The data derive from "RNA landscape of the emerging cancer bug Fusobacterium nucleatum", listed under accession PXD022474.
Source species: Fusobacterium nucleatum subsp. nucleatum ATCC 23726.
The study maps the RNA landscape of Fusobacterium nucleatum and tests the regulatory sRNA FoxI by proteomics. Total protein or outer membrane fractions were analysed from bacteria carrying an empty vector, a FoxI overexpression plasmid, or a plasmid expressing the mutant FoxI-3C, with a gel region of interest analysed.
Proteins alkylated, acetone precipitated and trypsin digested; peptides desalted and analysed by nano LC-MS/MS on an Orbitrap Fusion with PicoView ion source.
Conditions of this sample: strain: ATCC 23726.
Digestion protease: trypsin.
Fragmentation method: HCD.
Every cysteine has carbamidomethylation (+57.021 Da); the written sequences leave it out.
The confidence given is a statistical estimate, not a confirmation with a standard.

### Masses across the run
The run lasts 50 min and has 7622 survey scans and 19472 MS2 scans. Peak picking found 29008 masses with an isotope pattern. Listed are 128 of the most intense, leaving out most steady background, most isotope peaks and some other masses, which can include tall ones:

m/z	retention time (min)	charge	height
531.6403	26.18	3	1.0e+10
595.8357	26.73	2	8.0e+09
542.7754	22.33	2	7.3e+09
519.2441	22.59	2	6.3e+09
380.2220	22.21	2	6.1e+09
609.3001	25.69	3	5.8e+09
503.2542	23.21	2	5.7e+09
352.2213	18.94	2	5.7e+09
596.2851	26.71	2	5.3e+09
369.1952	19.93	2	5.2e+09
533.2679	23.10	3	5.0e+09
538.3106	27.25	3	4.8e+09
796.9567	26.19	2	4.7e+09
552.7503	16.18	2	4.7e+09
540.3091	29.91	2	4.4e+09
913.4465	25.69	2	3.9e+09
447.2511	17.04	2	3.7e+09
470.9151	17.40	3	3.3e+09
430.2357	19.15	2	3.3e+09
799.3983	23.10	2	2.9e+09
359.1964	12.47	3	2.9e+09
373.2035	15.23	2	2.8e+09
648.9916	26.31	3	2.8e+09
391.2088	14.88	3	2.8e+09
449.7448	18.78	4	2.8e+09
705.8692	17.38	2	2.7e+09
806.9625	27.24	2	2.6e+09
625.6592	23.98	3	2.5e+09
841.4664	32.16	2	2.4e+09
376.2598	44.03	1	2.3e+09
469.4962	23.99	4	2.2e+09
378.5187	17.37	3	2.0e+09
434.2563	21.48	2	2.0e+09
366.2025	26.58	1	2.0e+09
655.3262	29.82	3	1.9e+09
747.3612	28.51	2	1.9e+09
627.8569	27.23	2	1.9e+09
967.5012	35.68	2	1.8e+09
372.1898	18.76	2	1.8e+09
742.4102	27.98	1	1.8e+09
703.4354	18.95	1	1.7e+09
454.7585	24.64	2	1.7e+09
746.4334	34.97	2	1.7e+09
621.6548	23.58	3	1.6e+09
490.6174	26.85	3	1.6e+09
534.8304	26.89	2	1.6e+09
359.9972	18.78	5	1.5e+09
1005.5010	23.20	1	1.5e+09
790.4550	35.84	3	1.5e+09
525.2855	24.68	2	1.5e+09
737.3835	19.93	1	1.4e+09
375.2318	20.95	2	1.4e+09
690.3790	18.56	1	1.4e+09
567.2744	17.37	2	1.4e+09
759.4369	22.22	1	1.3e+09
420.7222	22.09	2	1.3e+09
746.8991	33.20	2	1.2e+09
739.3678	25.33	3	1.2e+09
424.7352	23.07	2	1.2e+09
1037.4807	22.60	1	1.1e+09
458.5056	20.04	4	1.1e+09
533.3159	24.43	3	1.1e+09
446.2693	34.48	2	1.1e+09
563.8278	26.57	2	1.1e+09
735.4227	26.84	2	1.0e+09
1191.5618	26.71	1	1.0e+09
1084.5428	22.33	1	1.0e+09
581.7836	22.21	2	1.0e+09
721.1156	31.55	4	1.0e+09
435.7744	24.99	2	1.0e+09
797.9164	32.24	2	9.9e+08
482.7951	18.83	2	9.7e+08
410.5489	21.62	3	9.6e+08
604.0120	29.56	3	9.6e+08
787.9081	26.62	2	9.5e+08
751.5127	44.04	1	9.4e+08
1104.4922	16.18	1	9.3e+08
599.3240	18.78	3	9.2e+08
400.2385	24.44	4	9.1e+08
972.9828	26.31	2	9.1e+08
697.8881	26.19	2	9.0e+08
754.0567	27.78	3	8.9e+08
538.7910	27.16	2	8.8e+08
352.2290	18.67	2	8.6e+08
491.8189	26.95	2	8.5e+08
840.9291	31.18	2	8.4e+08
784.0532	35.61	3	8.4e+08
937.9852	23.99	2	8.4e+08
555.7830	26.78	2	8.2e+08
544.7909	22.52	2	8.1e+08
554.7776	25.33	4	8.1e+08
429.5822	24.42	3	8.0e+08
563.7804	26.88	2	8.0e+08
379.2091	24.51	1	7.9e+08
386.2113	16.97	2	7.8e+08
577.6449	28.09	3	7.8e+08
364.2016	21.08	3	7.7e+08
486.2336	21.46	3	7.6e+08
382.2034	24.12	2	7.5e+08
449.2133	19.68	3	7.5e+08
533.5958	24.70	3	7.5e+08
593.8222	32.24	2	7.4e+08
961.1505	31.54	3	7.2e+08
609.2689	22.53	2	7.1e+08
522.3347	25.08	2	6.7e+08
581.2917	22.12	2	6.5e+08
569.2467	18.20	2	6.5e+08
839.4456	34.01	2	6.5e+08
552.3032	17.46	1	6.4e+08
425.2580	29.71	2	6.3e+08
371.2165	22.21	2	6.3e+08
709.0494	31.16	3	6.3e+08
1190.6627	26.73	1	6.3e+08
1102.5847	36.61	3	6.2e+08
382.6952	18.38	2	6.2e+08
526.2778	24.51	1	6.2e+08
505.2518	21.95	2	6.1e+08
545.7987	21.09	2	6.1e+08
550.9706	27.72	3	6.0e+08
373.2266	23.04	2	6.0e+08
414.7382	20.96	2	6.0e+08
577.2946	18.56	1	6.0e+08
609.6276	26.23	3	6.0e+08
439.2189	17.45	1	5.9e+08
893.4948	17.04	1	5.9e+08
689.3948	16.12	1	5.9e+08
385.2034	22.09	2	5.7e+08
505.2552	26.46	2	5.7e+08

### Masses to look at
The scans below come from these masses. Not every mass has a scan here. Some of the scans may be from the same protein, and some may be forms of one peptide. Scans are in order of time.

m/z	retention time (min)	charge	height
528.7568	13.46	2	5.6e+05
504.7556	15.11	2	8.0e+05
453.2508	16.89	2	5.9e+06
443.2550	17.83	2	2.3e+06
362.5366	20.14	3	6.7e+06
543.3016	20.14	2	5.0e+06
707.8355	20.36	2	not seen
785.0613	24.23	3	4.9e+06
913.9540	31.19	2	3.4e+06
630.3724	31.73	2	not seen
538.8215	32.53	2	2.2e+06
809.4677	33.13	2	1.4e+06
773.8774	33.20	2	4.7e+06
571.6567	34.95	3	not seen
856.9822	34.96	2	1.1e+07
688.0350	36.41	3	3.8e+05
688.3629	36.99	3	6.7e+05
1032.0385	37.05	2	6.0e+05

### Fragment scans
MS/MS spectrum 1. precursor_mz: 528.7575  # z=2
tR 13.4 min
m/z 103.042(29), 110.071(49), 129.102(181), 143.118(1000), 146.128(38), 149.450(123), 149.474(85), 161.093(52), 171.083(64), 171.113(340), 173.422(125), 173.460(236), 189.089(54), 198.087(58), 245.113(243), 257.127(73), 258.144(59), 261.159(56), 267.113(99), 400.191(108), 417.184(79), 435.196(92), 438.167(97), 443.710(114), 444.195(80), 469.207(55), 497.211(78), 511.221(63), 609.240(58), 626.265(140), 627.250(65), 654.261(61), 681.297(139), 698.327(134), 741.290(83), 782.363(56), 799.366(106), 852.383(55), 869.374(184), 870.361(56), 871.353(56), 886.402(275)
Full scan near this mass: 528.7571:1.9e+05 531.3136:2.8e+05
Peak labels: none
Proposed peptides: no peptide assigned

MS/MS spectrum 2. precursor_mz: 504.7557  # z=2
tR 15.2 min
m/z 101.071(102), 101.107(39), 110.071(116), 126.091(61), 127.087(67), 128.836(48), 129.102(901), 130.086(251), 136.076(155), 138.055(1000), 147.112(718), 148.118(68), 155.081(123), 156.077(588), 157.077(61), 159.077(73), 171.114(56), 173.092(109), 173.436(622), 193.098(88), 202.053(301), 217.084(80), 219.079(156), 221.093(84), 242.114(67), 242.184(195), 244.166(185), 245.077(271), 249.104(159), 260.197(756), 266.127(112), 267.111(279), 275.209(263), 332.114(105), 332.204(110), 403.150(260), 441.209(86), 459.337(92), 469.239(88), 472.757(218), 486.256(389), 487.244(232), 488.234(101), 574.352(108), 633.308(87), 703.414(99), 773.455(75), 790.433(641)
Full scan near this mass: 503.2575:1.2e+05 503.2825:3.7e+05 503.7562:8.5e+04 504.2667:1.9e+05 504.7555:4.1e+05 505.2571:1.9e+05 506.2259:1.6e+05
Peak labels: 101.107 [imm K]; 129.102 [y1-H2O]; 130.086 [y1-NH3]; 147.112 [y1]; 155.081 [b2-CH4SO]; 219.079 [b2]; 242.114 [b3-CH4SO]; 275.209 [y2]; 403.150 [internal SEDA]; 459.337 [y4]; 469.239 [y8++]; 472.757 [prec-CH4SO++]; 574.352 [y5]; 790.433 [y7]
Proposed peptides: {"AM[Oxidation]SEDALKK": 0.95}
From: Cobalt-precorrin-5B C(1)-methyltransferase (cbiD, Q8REW8)

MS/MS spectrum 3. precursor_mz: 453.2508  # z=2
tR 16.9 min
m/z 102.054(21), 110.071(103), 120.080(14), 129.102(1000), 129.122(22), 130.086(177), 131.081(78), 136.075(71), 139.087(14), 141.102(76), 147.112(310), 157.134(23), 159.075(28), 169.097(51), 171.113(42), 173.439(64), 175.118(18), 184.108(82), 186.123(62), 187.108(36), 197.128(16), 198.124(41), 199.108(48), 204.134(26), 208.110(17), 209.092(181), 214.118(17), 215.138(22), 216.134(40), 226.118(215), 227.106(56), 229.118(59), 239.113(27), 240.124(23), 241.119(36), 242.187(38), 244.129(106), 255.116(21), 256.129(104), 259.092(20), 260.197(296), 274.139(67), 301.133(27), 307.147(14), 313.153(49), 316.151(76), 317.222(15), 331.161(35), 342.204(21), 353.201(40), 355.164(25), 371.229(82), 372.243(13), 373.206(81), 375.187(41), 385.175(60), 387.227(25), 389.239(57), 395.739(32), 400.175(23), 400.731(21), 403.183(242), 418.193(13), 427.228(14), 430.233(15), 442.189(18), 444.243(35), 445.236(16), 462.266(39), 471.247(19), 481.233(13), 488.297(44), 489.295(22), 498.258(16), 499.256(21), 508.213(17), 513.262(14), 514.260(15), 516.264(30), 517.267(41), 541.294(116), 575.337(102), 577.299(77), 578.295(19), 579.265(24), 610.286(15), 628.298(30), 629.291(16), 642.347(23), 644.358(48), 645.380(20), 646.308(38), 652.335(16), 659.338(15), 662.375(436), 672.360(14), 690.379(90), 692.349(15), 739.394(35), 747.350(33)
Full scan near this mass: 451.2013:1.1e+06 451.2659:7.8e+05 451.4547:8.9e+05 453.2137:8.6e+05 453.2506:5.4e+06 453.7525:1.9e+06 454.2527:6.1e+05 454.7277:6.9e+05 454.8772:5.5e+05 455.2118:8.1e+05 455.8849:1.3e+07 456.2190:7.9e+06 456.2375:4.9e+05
Peak labels: 102.054 [imm E]; 129.102 [y1-H2O]; 130.086 [y1-NH3]; 147.112 [y1]; 216.134 [a2]; 226.118 [b2-H2O]; 227.106 [b2-NH3]; 242.187 [y2-H2O]; 244.129 [b2]; 256.129 [internal SSV-H2O]; 260.197 [y2]; 274.139 [internal SSV]; 313.153 [b3-H2O]; 316.151 [internal SVE]; 331.161 [b3]; 342.204 [internal VEI]; 371.229 [y3-H2O]; 387.227 [y7-NH3++]; 389.239 [y3]; 395.739 [y7++]; 403.183 [internal SSVE]; 418.193 [b4]; 444.243 [prec-H2O++]; 499.256 [b5-H2O]; 517.267 [b5]; 575.337 [y5]; 628.298 [b6-H2O]; 644.358 [y6-H2O]; 646.308 [b6]; 662.375 [y6]
Proposed peptides: {"DKSSVEIK": 0.98}
From: Coenzyme A biosynthesis bifunctional protein CoaBC (coaBC, D5RBN0)

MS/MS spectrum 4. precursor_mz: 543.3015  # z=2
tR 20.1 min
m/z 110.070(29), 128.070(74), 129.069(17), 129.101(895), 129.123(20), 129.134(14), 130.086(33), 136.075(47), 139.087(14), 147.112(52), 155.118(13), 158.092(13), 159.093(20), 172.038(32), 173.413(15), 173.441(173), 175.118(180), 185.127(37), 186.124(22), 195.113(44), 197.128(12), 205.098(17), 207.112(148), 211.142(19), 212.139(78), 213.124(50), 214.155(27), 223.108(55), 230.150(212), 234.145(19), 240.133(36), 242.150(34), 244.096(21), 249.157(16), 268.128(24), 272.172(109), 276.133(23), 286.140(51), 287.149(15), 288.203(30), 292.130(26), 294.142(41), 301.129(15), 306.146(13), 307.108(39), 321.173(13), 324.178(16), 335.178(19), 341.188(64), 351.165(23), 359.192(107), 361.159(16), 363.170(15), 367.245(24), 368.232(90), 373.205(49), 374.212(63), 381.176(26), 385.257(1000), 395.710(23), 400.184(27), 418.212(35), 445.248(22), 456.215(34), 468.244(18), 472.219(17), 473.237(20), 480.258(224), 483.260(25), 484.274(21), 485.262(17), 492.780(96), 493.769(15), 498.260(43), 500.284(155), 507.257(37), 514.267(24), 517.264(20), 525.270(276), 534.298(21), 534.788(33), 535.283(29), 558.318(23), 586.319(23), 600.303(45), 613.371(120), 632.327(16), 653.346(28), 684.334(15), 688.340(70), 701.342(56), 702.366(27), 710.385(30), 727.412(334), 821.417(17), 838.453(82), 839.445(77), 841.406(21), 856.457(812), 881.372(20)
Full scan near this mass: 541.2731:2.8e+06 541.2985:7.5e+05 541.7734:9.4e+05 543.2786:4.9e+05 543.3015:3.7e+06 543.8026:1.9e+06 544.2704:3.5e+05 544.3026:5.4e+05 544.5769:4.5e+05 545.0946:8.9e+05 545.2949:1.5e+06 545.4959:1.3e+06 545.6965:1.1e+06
Peak labels: 158.092 [y1-NH3]; 175.118 [y1]; 212.139 [b2-H2O]; 213.124 [b2-NH3]; 230.150 [b2]; 288.203 [y2]; 341.188 [b3-H2O]; 359.192 [b3]; 367.245 [y3-H2O]; 368.232 [y3-NH3]; 385.257 [y3]; 456.215 [b4-NH3]; 473.237 [b4]; 483.260 [y4-NH3]; 484.274 [y8-NH3++]; 492.780 [y8++]; 500.284 [y4]; 534.298 [prec-H2O++]; 534.788 [prec-NH3++]; 586.319 [b5]; 613.371 [y5]; 701.342 [b6]; 710.385 [y6-NH3]; 727.412 [y6]; 838.453 [y7-H2O]; 856.457 [y7]
Proposed peptides: {"TKENIDPIR": 0.99}
From: Coenzyme A biosynthesis bifunctional protein CoaBC (coaBC, D5RBN0)

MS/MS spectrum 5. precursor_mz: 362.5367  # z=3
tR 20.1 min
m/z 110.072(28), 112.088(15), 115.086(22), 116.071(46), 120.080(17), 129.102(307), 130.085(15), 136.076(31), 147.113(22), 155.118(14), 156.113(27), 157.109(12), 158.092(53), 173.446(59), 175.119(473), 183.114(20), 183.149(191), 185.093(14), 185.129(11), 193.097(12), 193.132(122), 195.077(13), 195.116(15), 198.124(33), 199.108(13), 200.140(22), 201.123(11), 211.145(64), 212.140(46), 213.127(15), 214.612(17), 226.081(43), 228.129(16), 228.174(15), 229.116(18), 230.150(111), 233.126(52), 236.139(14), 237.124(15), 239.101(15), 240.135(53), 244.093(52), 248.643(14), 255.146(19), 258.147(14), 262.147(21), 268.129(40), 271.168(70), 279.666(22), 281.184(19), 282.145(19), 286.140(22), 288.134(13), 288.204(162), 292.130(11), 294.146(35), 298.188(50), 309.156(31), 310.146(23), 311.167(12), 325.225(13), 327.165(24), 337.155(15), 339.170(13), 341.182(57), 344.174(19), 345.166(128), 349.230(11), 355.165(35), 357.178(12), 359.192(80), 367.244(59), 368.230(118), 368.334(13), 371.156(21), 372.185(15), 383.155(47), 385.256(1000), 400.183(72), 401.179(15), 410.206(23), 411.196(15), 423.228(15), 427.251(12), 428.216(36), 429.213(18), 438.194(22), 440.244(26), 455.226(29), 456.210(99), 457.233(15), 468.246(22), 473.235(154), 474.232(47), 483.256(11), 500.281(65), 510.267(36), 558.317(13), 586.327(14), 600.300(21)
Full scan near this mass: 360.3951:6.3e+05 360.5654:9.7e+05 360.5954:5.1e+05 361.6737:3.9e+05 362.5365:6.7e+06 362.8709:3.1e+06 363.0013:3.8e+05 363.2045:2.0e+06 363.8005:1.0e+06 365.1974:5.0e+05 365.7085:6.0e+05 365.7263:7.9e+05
Same neutral mass as scan 4, at another charge and at about the same time. Shared peaks include scan 4's b2, b3, b4, y1, y2, y3 and y4.
Peak labels: 112.088 [imm R-NH3]; 157.109 [y1-H2O]; 158.092 [y1-NH3]; 175.119 [y1]; 183.149 [internal PI-CO]; 193.132 [y3++]; 211.145 [internal PI]; 212.140 [b2-H2O]; 213.127 [b2-NH3]; 226.081 [internal EN-H2O]; 230.150 [b2]; 237.124 [b4++]; 240.135 [internal KE-H2O]; 244.093 [internal EN]; 258.147 [internal KE]; 288.204 [y2]; 341.182 [b3-H2O]; 357.178 [internal ENI]; 359.192 [b3]; 367.244 [y3-H2O]; 368.230 [y3-NH3]; 372.185 [internal KEN]; 385.256 [y3]; 455.226 [b4-H2O]; 456.210 [b4-NH3]; 473.235 [b4]; 483.256 [y4-NH3]; 500.281 [y4]
Proposed peptides: {"TKENIDPIR": 0.98}
From: Coenzyme A biosynthesis bifunctional protein CoaBC (coaBC, D5RBN0)

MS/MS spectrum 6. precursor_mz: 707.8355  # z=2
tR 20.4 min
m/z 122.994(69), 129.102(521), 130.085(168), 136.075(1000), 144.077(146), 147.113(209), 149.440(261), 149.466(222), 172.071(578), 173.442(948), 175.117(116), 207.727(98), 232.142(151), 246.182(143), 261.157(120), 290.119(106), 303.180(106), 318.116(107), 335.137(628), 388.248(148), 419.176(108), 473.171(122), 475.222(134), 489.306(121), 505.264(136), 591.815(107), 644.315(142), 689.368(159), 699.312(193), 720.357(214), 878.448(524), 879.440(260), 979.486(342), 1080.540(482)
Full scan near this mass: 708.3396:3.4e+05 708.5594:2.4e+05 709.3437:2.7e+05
Peak labels: 129.102 [y1-H2O]; 130.085 [y1-NH3]; 136.075 [imm Y]; 144.077 [a2]; 147.113 [y1]; 172.071 [b2]; 246.182 [y2]; 335.137 [b3]; 388.248 [y4]; 489.306 [y5]; 699.312 [prec-NH3++]; 720.357 [y7]; 878.448 [y9]; 979.486 [y10]; 1080.540 [y11]
Proposed peptides: {"NGYTTGTCATAAVK": 0.99}
From: Cobalt-precorrin-5B C(1)-methyltransferase (cbiD, Q8REW8)

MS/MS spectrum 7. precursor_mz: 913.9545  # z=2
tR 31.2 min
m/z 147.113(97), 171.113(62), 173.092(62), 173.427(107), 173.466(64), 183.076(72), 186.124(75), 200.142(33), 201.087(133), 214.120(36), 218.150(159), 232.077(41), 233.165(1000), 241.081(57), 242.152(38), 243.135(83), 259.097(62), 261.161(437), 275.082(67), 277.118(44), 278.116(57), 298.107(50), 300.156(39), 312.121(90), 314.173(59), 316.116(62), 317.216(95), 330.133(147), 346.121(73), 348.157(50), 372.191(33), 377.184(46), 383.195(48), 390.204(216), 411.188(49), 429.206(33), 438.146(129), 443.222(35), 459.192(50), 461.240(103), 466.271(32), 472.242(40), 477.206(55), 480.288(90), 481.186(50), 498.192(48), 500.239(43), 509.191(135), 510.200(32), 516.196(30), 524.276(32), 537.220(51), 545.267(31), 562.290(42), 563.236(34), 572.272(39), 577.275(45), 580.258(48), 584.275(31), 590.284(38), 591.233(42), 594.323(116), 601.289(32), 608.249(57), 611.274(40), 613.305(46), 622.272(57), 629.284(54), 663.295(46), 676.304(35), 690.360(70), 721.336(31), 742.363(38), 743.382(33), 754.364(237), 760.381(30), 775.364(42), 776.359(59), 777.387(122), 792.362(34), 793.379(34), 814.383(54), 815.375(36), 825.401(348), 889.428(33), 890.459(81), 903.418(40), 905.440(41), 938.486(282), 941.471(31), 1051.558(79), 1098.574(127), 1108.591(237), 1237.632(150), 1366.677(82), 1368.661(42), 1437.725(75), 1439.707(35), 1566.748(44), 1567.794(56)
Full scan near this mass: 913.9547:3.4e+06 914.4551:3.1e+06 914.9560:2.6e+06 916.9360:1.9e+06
Peak labels: 147.113 [y1]; 171.113 [internal GL]; 173.092 [internal EA-CO]; 183.076 [internal EA-H2O]; 200.142 [y2-H2O]; 201.087 [internal EA]; 218.150 [y2]; 232.077 [internal AC]; 233.165 [a2]; 243.135 [internal IE]; 261.161 [b2]; 275.082 [internal CN]; 278.116 [internal NY]; 300.156 [internal EGL]; 312.121 [internal EAE-H2O]; 314.173 [internal IEA]; 316.116 [internal EEG]; 317.216 [y3]; 330.133 [internal EAE]; 346.121 [internal ACN]; 372.191 [b3-H2O]; 377.184 [internal NYV]; 390.204 [b3]; 438.146 [internal CNY]; 443.222 [b4-H2O]; 461.240 [b4]; 480.288 [y4]; 562.290 [a5]; 572.272 [b5-H2O]; 590.284 [b5]; 594.323 [y5]; 754.364 [y6]; 775.364 [y14-NH3++]; 776.359 [b7]; 825.401 [y7]; 889.428 [b8]; 905.440 [prec-NH3++]; 938.486 [y8]; 1051.558 [y9]; 1108.591 [y10]; 1237.632 [y11]; 1366.677 [y12]; 1437.725 [y13]; 1566.748 [y14]
Proposed peptides: {"FIEAEEGLLACNYVAK": 0.99}
From: Coenzyme A biosynthesis bifunctional protein CoaBC (coaBC, D5RBN0)

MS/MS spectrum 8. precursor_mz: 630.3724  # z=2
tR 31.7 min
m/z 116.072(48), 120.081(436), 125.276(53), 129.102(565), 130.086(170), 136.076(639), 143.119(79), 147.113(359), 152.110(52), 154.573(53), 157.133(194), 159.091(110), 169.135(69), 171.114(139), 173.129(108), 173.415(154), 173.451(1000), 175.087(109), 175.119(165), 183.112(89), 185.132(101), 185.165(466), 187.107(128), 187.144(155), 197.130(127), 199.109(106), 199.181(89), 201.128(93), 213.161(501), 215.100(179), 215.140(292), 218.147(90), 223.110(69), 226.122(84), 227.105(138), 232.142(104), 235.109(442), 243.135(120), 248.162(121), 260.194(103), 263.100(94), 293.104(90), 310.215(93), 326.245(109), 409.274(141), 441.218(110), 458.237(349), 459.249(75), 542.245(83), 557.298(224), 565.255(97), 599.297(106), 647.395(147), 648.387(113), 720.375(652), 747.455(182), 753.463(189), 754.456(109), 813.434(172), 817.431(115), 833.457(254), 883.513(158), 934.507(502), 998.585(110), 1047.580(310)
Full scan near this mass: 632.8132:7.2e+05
Peak labels: 136.076 [imm Y]; 175.119 [y1]; 185.165 [a2]; 213.161 [b2]; 232.142 [y2]; 326.245 [b3]; 409.274 [b4-H2O]; 458.237 [y4]; 557.298 [y5]; 720.375 [y6]; 833.457 [y7]; 934.507 [y8]; 1047.580 [y9]
Proposed peptides: {"VIITIYVPEGR": 0.99}
From: Cobalt-precorrin-5B C(1)-methyltransferase (cbiD, Q8REW8)

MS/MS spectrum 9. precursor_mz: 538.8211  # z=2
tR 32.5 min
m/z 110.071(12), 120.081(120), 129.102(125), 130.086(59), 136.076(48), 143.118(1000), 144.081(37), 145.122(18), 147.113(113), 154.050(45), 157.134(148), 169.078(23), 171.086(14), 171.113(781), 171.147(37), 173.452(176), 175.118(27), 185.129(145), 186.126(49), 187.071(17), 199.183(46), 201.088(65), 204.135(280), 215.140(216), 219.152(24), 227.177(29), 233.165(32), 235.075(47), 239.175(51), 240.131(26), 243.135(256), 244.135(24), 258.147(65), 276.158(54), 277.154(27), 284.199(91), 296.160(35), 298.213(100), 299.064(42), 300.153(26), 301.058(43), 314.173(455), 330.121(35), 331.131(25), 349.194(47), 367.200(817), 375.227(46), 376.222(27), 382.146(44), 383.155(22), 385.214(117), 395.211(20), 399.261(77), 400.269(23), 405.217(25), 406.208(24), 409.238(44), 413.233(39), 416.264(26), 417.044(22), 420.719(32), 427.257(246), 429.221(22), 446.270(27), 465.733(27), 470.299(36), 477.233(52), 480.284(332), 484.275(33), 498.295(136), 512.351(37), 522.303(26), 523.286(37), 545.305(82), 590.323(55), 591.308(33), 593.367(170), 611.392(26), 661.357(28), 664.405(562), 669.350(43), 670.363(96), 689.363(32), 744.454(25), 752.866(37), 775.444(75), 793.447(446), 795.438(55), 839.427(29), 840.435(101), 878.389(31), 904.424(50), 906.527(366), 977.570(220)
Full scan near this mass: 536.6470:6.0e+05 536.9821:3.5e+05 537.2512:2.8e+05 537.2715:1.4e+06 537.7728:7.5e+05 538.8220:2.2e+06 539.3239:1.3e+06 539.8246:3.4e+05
Peak labels: 129.102 [y1-H2O]; 130.086 [y1-NH3]; 136.076 [imm Y]; 143.118 [a2]; 147.113 [y1]; 157.134 [internal AL-CO]; 171.113 [b2]; 185.129 [internal AL]; 201.088 [internal EA]; 204.135 [y2]; 215.140 [internal LE-CO]; 227.177 [internal LI]; 243.135 [internal LE]; 277.154 [internal IY]; 284.199 [b3]; 296.160 [internal ALE-H2O]; 298.213 [internal ALI]; 314.173 [internal ALE]; 367.200 [y3]; 427.257 [internal LEAL]; 480.284 [y4]; 484.275 [b5]; 593.367 [y5]; 664.405 [y6]; 775.444 [y7-H2O]; 793.447 [y7]; 906.527 [y8]; 977.570 [y9]
Proposed peptides: {"VALEALIYGK": 0.99}
From: Cobalt-precorrin-5B C(1)-methyltransferase (cbiD, Q8REW8)

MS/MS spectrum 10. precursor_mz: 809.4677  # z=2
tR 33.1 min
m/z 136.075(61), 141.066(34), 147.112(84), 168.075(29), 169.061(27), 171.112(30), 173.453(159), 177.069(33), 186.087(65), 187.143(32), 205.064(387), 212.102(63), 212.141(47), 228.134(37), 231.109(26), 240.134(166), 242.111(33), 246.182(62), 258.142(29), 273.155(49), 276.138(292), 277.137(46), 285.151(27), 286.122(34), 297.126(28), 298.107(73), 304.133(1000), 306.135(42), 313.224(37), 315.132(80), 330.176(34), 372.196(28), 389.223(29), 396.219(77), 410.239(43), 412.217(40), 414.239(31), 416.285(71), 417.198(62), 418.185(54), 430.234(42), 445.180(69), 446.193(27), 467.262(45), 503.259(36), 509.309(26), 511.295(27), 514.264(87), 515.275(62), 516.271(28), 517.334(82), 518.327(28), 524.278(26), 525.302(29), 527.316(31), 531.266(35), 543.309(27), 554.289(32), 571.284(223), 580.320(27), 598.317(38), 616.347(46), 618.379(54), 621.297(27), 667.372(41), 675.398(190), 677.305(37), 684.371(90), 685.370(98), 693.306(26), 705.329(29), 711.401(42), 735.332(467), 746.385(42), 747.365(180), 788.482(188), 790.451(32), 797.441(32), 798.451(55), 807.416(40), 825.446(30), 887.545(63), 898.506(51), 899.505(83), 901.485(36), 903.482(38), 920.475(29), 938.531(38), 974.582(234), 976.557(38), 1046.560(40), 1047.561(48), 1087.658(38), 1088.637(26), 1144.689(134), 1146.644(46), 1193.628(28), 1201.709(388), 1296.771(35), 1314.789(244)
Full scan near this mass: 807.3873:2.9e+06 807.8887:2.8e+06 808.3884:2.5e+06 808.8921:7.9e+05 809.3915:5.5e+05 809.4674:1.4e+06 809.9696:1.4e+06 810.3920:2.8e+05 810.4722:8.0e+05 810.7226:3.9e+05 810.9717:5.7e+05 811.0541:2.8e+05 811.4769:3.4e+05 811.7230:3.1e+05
Peak labels: 141.066 [b2-CH4SO]; 147.112 [y1]; 171.112 [internal IG]; 177.069 [a2]; 205.064 [b2]; 228.134 [internal IGG]; 240.134 [b3-CH4SO]; 246.182 [y2]; 258.142 [internal GIS]; 276.138 [a3]; 286.122 [b3-H2O]; 304.133 [b3]; 410.239 [b5-CH4SO]; 416.285 [y4]; 467.262 [b6-CH4SO]; 503.259 [a6]; 517.334 [y5]; 531.266 [b6]; 618.379 [y6]; 667.372 [b8-CH4SO]; 675.398 [y7]; 788.482 [y8]; 887.545 [y9]; 974.582 [y10]; 1087.658 [y11]; 1144.689 [y12]; 1201.709 [y13]; 1296.771 [y14-H2O]; 1314.789 [y14]
Proposed peptides: {"M[Oxidation]GVIGGISVLGTTGIVK": 0.99}
From: Cobalt-precorrin-5B C(1)-methyltransferase (cbiD, Q8REW8)

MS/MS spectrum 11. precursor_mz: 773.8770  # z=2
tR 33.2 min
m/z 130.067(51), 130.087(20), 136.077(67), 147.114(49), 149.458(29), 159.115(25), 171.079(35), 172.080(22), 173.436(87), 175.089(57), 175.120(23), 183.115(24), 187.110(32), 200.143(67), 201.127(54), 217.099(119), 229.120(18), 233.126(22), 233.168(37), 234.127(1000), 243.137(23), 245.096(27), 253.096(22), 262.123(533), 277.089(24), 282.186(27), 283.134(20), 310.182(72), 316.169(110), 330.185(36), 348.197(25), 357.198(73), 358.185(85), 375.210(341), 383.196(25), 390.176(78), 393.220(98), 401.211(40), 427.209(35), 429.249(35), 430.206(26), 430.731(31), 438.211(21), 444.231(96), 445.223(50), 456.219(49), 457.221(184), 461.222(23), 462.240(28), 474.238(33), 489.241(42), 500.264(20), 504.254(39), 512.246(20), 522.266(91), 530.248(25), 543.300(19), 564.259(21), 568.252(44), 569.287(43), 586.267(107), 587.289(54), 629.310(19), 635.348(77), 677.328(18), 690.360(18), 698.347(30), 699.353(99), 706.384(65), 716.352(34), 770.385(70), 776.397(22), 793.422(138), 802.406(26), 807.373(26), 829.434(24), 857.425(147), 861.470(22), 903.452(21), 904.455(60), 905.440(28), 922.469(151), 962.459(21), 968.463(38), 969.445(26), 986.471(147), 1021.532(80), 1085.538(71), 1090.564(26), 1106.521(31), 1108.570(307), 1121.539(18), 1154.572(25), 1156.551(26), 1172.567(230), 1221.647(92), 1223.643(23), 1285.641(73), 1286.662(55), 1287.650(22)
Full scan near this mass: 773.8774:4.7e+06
Peak labels: 130.087 [y1-NH3]; 136.077 [imm Y]; 147.114 [y1]; 159.115 [internal SV-CO]; 183.115 [internal IS-H2O]; 187.110 [internal SV]; 201.127 [internal IS]; 229.120 [internal VE]; 234.127 [a2]; 243.137 [internal LE]; 245.096 [b2-NH3]; 262.123 [b2]; 277.089 [internal EM[Oxidation]]; 310.182 [y2]; 330.185 [internal FIS-H2O]; 348.197 [internal FIS]; 357.198 [b3-H2O]; 358.185 [b3-NH3]; 375.210 [b3]; 390.176 [internal LEM[Oxidation]]; 393.220 [y3-CH4SO]; 401.211 [internal ESAL]; 444.231 [b4-H2O]; 445.223 [b4-NH3]; 457.221 [y3]; 462.240 [b4]; 522.266 [y4-CH4SO]; 543.300 [b5-H2O]; 568.252 [y4-H2O]; 586.267 [y4]; 635.348 [y5-CH4SO]; 690.360 [b6]; 699.353 [y5]; 706.384 [y6-CH4SO]; 770.385 [y6]; 793.422 [y7-CH4SO]; 857.425 [y7]; 922.469 [y8-CH4SO]; 968.463 [y8-H2O]; 969.445 [y8-NH3]; 986.471 [y8]; 1021.532 [y9-CH4SO]; 1085.538 [y9]; 1090.564 [b10]; 1108.570 [y10-CH4SO]; 1154.572 [y10-H2O]; 1172.567 [y10]; 1285.641 [y11]
Proposed peptides: {"NFISVESALEM[Oxidation]YK": 0.99}
From: Coenzyme A biosynthesis bifunctional protein CoaBC (coaBC, D5RBN0)

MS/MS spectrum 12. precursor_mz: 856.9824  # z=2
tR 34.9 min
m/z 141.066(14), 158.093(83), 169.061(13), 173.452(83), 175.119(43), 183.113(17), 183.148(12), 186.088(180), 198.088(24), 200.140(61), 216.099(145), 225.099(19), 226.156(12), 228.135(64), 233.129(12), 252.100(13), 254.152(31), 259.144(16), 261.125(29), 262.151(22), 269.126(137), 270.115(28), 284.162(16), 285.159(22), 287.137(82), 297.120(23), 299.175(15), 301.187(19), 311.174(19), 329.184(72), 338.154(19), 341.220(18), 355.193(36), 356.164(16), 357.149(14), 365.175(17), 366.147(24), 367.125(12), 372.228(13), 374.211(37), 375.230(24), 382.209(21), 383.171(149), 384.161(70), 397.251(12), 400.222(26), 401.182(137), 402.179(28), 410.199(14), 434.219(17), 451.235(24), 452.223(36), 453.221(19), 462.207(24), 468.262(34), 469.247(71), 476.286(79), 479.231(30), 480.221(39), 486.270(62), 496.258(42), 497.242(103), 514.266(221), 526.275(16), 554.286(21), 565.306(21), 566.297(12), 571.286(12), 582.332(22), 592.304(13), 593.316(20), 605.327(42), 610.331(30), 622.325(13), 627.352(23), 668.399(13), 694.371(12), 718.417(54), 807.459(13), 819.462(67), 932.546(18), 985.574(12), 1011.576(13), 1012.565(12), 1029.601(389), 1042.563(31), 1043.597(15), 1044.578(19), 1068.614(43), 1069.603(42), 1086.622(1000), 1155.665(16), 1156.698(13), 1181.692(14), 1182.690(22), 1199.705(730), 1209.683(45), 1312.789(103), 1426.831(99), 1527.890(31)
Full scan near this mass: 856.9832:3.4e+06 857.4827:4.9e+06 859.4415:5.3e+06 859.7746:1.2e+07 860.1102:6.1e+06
Peak labels: 158.093 [a2]; 169.061 [b2-NH3]; 175.119 [y1]; 186.088 [b2]; 198.088 [internal TN-H2O]; 200.140 [internal NI-CO]; 216.099 [internal TN]; 228.135 [internal NI]; 259.144 [a3]; 262.151 [y2]; 269.126 [b3-H2O]; 270.115 [b3-NH3]; 287.137 [b3]; 311.174 [internal TNI-H2O]; 329.184 [internal TNI]; 341.220 [internal NII]; 375.230 [y3]; 383.171 [b4-H2O]; 384.161 [b4-NH3]; 400.222 [internal ATNI]; 401.182 [b4]; 476.286 [y4]; 486.270 [a5]; 496.258 [b5-H2O]; 497.242 [b5-NH3]; 514.266 [b5]; 605.327 [y5]; 610.331 [b6-NH3]; 627.352 [b6]; 718.417 [y6]; 819.462 [y7]; 932.546 [y8]; 1011.576 [y9-H2O]; 1012.565 [y9-NH3]; 1029.601 [y9]; 1068.614 [y10-H2O]; 1069.603 [y10-NH3]; 1086.622 [y10]; 1181.692 [y11-H2O]; 1182.690 [y11-NH3]; 1199.705 [y11]; 1312.789 [y12]; 1426.831 [y13]; 1527.890 [y14]
Proposed peptides: {"NATNIIGPLTLETLSR": 0.99}
From: Coenzyme A biosynthesis bifunctional protein CoaBC (coaBC, D5RBN0)

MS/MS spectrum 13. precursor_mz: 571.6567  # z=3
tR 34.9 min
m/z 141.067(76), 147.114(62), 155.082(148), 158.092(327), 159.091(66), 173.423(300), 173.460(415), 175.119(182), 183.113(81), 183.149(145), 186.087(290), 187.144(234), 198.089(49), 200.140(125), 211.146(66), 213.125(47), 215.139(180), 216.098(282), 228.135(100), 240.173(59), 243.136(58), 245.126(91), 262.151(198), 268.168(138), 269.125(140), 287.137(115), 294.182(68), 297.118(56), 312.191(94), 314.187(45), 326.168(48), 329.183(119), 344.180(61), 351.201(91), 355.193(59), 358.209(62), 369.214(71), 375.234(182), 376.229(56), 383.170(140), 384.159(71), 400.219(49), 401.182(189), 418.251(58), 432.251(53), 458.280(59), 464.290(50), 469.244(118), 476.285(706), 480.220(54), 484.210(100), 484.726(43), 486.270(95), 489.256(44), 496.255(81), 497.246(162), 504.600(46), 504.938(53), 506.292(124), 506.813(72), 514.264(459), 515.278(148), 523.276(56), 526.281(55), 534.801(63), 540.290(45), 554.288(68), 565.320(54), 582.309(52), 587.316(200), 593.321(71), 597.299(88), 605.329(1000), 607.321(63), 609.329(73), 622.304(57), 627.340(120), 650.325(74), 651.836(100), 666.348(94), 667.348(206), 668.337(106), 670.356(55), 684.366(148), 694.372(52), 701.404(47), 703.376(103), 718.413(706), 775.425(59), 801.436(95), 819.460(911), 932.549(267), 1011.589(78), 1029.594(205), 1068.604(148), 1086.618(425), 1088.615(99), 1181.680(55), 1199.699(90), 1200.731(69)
The same neutral mass as scan 12, in a different charge state and at about the same time. Recurring here: that scan's y4, y5, y6, y7, y8, y9, y10 and y11.
Peak labels: 155.082 [internal GP]; 158.092 [a2]; 175.119 [y1]; 183.149 [internal PL-CO]; 186.087 [b2]; 187.144 [internal LT-CO]; 198.089 [internal TN-H2O]; 200.140 [internal NI-CO]; 211.146 [internal PL]; 215.139 [internal LT]; 216.098 [internal TN]; 228.135 [internal NI]; 243.136 [internal LE]; 245.126 [y2-NH3]; 262.151 [y2]; 268.168 [internal IGP]; 269.125 [b3-H2O]; 287.137 [b3]; 294.182 [internal PLT-H2O]; 312.191 [internal PLT]; 329.183 [internal TNI]; 344.180 [internal TLE]; 351.201 [y6-NH3++]; 358.209 [y3-NH3]; 369.214 [internal GPLT]; 375.234 [y3]; 383.170 [b4-H2O]; 384.159 [b4-NH3]; 400.219 [internal ATNI]; 401.182 [b4]; 458.280 [y4-H2O]; 476.285 [y4]; 486.270 [a5]; 496.255 [b5-H2O]; 506.292 [y9-H2O++]; 514.264 [b5]; 534.801 [y10-H2O++]; 587.316 [y5-H2O]; 605.329 [y5]; 609.329 [b6-H2O]; 627.340 [b6]; 666.348 [b7-H2O]; 667.348 [b7-NH3]; 684.366 [b7]; 718.413 [y6]; 801.436 [y7-H2O]; 819.460 [y7]; 932.549 [y8]; 1011.589 [y9-H2O]; 1029.594 [y9]; 1068.604 [y10-H2O]; 1086.618 [y10]; 1181.680 [y11-H2O]; 1199.699 [y11]
Proposed peptides: {"NATNIIGPLTLETLSR": 0.99}
From: Coenzyme A biosynthesis bifunctional protein CoaBC (coaBC, D5RBN0)

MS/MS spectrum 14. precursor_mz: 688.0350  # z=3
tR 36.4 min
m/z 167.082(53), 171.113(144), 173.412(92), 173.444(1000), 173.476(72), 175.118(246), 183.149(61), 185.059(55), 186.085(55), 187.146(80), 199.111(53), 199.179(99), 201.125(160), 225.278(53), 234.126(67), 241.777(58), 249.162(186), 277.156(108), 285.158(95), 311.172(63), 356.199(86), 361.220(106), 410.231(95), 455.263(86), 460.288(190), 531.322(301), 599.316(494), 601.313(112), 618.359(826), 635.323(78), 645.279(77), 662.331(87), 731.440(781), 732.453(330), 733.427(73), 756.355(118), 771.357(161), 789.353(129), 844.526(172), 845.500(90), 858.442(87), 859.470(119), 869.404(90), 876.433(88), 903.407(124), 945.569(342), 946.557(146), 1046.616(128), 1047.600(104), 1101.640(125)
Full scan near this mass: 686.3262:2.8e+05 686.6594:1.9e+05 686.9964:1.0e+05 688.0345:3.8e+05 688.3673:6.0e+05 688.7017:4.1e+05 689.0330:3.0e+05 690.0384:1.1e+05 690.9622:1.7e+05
Peak labels: 171.113 [b2]; 175.118 [y1]; 201.125 [internal IS]; 285.158 [b3]; 361.220 [y3]; 455.263 [b5]; 460.288 [y4]; 531.322 [y5]; 618.359 [y6]; 731.440 [y7]; 756.355 [b8]; 844.526 [y8]; 945.569 [y9]; 1046.616 [y10]
Proposed peptides: {"VANGIADDM[Oxidation]LTTIISAVSVR": 0.85, "VANGIADDM[Oxidation]LTTILSAVSVR": 0.15}
From: Coenzyme A biosynthesis bifunctional protein CoaBC (coaBC, D5RBN0)

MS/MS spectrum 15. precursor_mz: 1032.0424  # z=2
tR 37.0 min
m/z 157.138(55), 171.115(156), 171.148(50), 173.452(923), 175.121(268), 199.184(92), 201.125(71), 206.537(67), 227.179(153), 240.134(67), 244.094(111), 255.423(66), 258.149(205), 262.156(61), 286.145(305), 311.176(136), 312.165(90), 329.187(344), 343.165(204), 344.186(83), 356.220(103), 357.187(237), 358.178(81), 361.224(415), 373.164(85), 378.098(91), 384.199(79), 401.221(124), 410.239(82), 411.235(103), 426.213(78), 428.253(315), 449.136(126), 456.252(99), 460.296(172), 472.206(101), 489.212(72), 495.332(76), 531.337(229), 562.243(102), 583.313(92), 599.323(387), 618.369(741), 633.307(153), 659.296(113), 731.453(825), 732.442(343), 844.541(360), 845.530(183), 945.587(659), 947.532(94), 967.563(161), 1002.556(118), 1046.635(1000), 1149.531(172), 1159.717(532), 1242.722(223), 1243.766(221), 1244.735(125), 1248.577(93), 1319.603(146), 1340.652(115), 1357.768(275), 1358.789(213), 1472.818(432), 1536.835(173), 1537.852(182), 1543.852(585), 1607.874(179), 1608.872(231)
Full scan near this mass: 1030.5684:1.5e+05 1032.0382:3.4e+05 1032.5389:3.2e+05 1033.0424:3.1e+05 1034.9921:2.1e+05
Compared with scan 14, the neutral mass is about 0.99 Da heavier. Shared peaks include that scan's y1, y3, y4, y6, y7, y8, y9 and y10. Moved by the same mass: that scan's b3 to 286.145, b5 to 456.252.
Peak labels: 171.115 [b2]; 175.121 [y1]; 244.094 [internal AN[Deamidated]G]; 258.149 [a3]; 286.145 [b3]; 343.165 [b4]; 361.224 [y3]; 428.253 [a5]; 456.252 [b5]; 460.296 [y4]; 531.337 [y5]; 618.369 [y6]; 731.453 [y7]; 844.541 [y8]; 945.587 [y9]; 1046.635 [y10]; 1159.717 [y11]; 1472.818 [y14-CH4SO]; 1536.835 [y14]; 1543.852 [y15-CH4SO]; 1607.874 [y15]; 1608.872 [y15 13C]
Proposed peptides: {"VAN[Deamidated]GIADDM[Oxidation]LTTIISAVSVR": 0.90, "VAN[Deamidated]GIADDM[Oxidation]LTTILSAVSVR": 0.05}
From: Coenzyme A biosynthesis bifunctional protein CoaBC (coaBC, D5RBN0)

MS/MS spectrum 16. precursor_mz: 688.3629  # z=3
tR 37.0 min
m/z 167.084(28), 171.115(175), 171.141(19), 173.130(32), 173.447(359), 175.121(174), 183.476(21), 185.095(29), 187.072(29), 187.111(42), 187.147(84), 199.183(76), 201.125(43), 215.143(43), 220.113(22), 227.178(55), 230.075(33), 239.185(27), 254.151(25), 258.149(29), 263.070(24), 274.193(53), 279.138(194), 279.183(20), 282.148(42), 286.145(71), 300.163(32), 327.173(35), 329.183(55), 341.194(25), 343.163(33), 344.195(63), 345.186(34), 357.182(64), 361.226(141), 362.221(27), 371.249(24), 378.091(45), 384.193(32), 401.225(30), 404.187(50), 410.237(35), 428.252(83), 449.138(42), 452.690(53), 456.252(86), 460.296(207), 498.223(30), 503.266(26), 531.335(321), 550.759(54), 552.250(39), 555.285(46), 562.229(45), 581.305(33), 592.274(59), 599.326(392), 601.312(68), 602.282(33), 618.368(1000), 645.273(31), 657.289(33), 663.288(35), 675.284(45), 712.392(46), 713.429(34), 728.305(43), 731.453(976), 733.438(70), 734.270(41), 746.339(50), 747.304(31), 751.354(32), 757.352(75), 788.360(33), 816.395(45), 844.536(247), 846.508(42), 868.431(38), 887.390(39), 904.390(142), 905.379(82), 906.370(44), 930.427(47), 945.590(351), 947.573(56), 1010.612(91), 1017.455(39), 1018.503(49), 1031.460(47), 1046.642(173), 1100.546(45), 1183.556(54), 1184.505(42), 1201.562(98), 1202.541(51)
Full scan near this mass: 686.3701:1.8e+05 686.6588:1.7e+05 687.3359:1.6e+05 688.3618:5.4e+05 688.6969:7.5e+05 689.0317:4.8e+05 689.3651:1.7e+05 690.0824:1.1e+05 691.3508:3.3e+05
Same neutral mass as scan 15, in a different charge state and at about the same time. The peaks in common include scan 15's y3, y4, y5, y6, y7, y8, y9 and y10.
Peak labels: 171.115 [b2]; 173.130 [internal IS-CO]; 175.121 [y1]; 187.111 [internal VS]; 187.147 [internal LT-CO]; 199.183 [internal II-CO]; 201.125 [internal IS]; 215.143 [internal LT]; 227.178 [internal II]; 258.149 [a3]; 274.193 [y2]; 286.145 [b3]; 300.163 [internal IAD]; 343.163 [b4]; 344.195 [y3-NH3]; 357.182 [internal AN[Deamidated]GI]; 361.226 [y3]; 449.138 [internal ADDM[Oxidation]]; 456.252 [b5]; 460.296 [y4]; 531.335 [y5]; 618.368 [y6]; 731.453 [y7]; 757.352 [b8]; 844.536 [y8]; 904.390 [b9]; 945.590 [y9]; 1046.642 [y10]; 1201.562 [b12-H2O]; 1202.541 [b12-NH3]
Proposed peptides: {"VAN[Deamidated]GIADDM[Oxidation]LTTIISAVSVR": 0.90, "VAN[Deamidated]GIADDM[Oxidation]LTTILSAVSVR": 0.05}
From: Coenzyme A biosynthesis bifunctional protein CoaBC (coaBC, D5RBN0)

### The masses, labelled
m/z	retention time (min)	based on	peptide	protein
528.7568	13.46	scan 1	unknown	-
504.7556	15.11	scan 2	AM[Oxidation]SEDALKK	cbiD
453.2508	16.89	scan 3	DKSSVEIK	coaBC
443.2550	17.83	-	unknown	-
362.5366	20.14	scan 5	TKENIDPIR	coaBC
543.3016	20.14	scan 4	TKENIDPIR	coaBC
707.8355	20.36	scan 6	NGYTTGTCATAAVK	cbiD
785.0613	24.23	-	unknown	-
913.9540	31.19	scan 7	FIEAEEGLLACNYVAK	coaBC
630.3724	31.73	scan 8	VIITIYVPEGR	cbiD
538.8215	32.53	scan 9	VALEALIYGK	cbiD
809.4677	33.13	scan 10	M[Oxidation]GVIGGISVLGTTGIVK	cbiD
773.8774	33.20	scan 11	NFISVESALEM[Oxidation]YK	coaBC
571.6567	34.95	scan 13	NATNIIGPLTLETLSR	coaBC
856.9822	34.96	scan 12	NATNIIGPLTLETLSR	coaBC
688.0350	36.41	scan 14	VANGIADDM[Oxidation]LTTIISAVSVR	coaBC
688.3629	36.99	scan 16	VAN[Deamidated]GIADDM[Oxidation]LTTIISAVSVR	coaBC
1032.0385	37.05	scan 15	VAN[Deamidated]GIADDM[Oxidation]LTTIISAVSVR	coaBC

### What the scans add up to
- Scans 2, 6, 8, 9 and 10: 5 peptides of Cobalt-precorrin-5B C(1)-methyltransferase (cbiD, Q8REW8). These scans cover residues 8-31, 150-160 and 171-196 of its 375 residues.
- Scans 3, 4, 5, 7, 11, 12, 13, 14, 15 and 16: 6 peptides of Coenzyme A biosynthesis bifunctional protein CoaBC (coaBC, D5RBN0). These scans cover residues 38-53, 94-113, 146-161, 202-210, 252-264 and 372-379 of its 404 residues.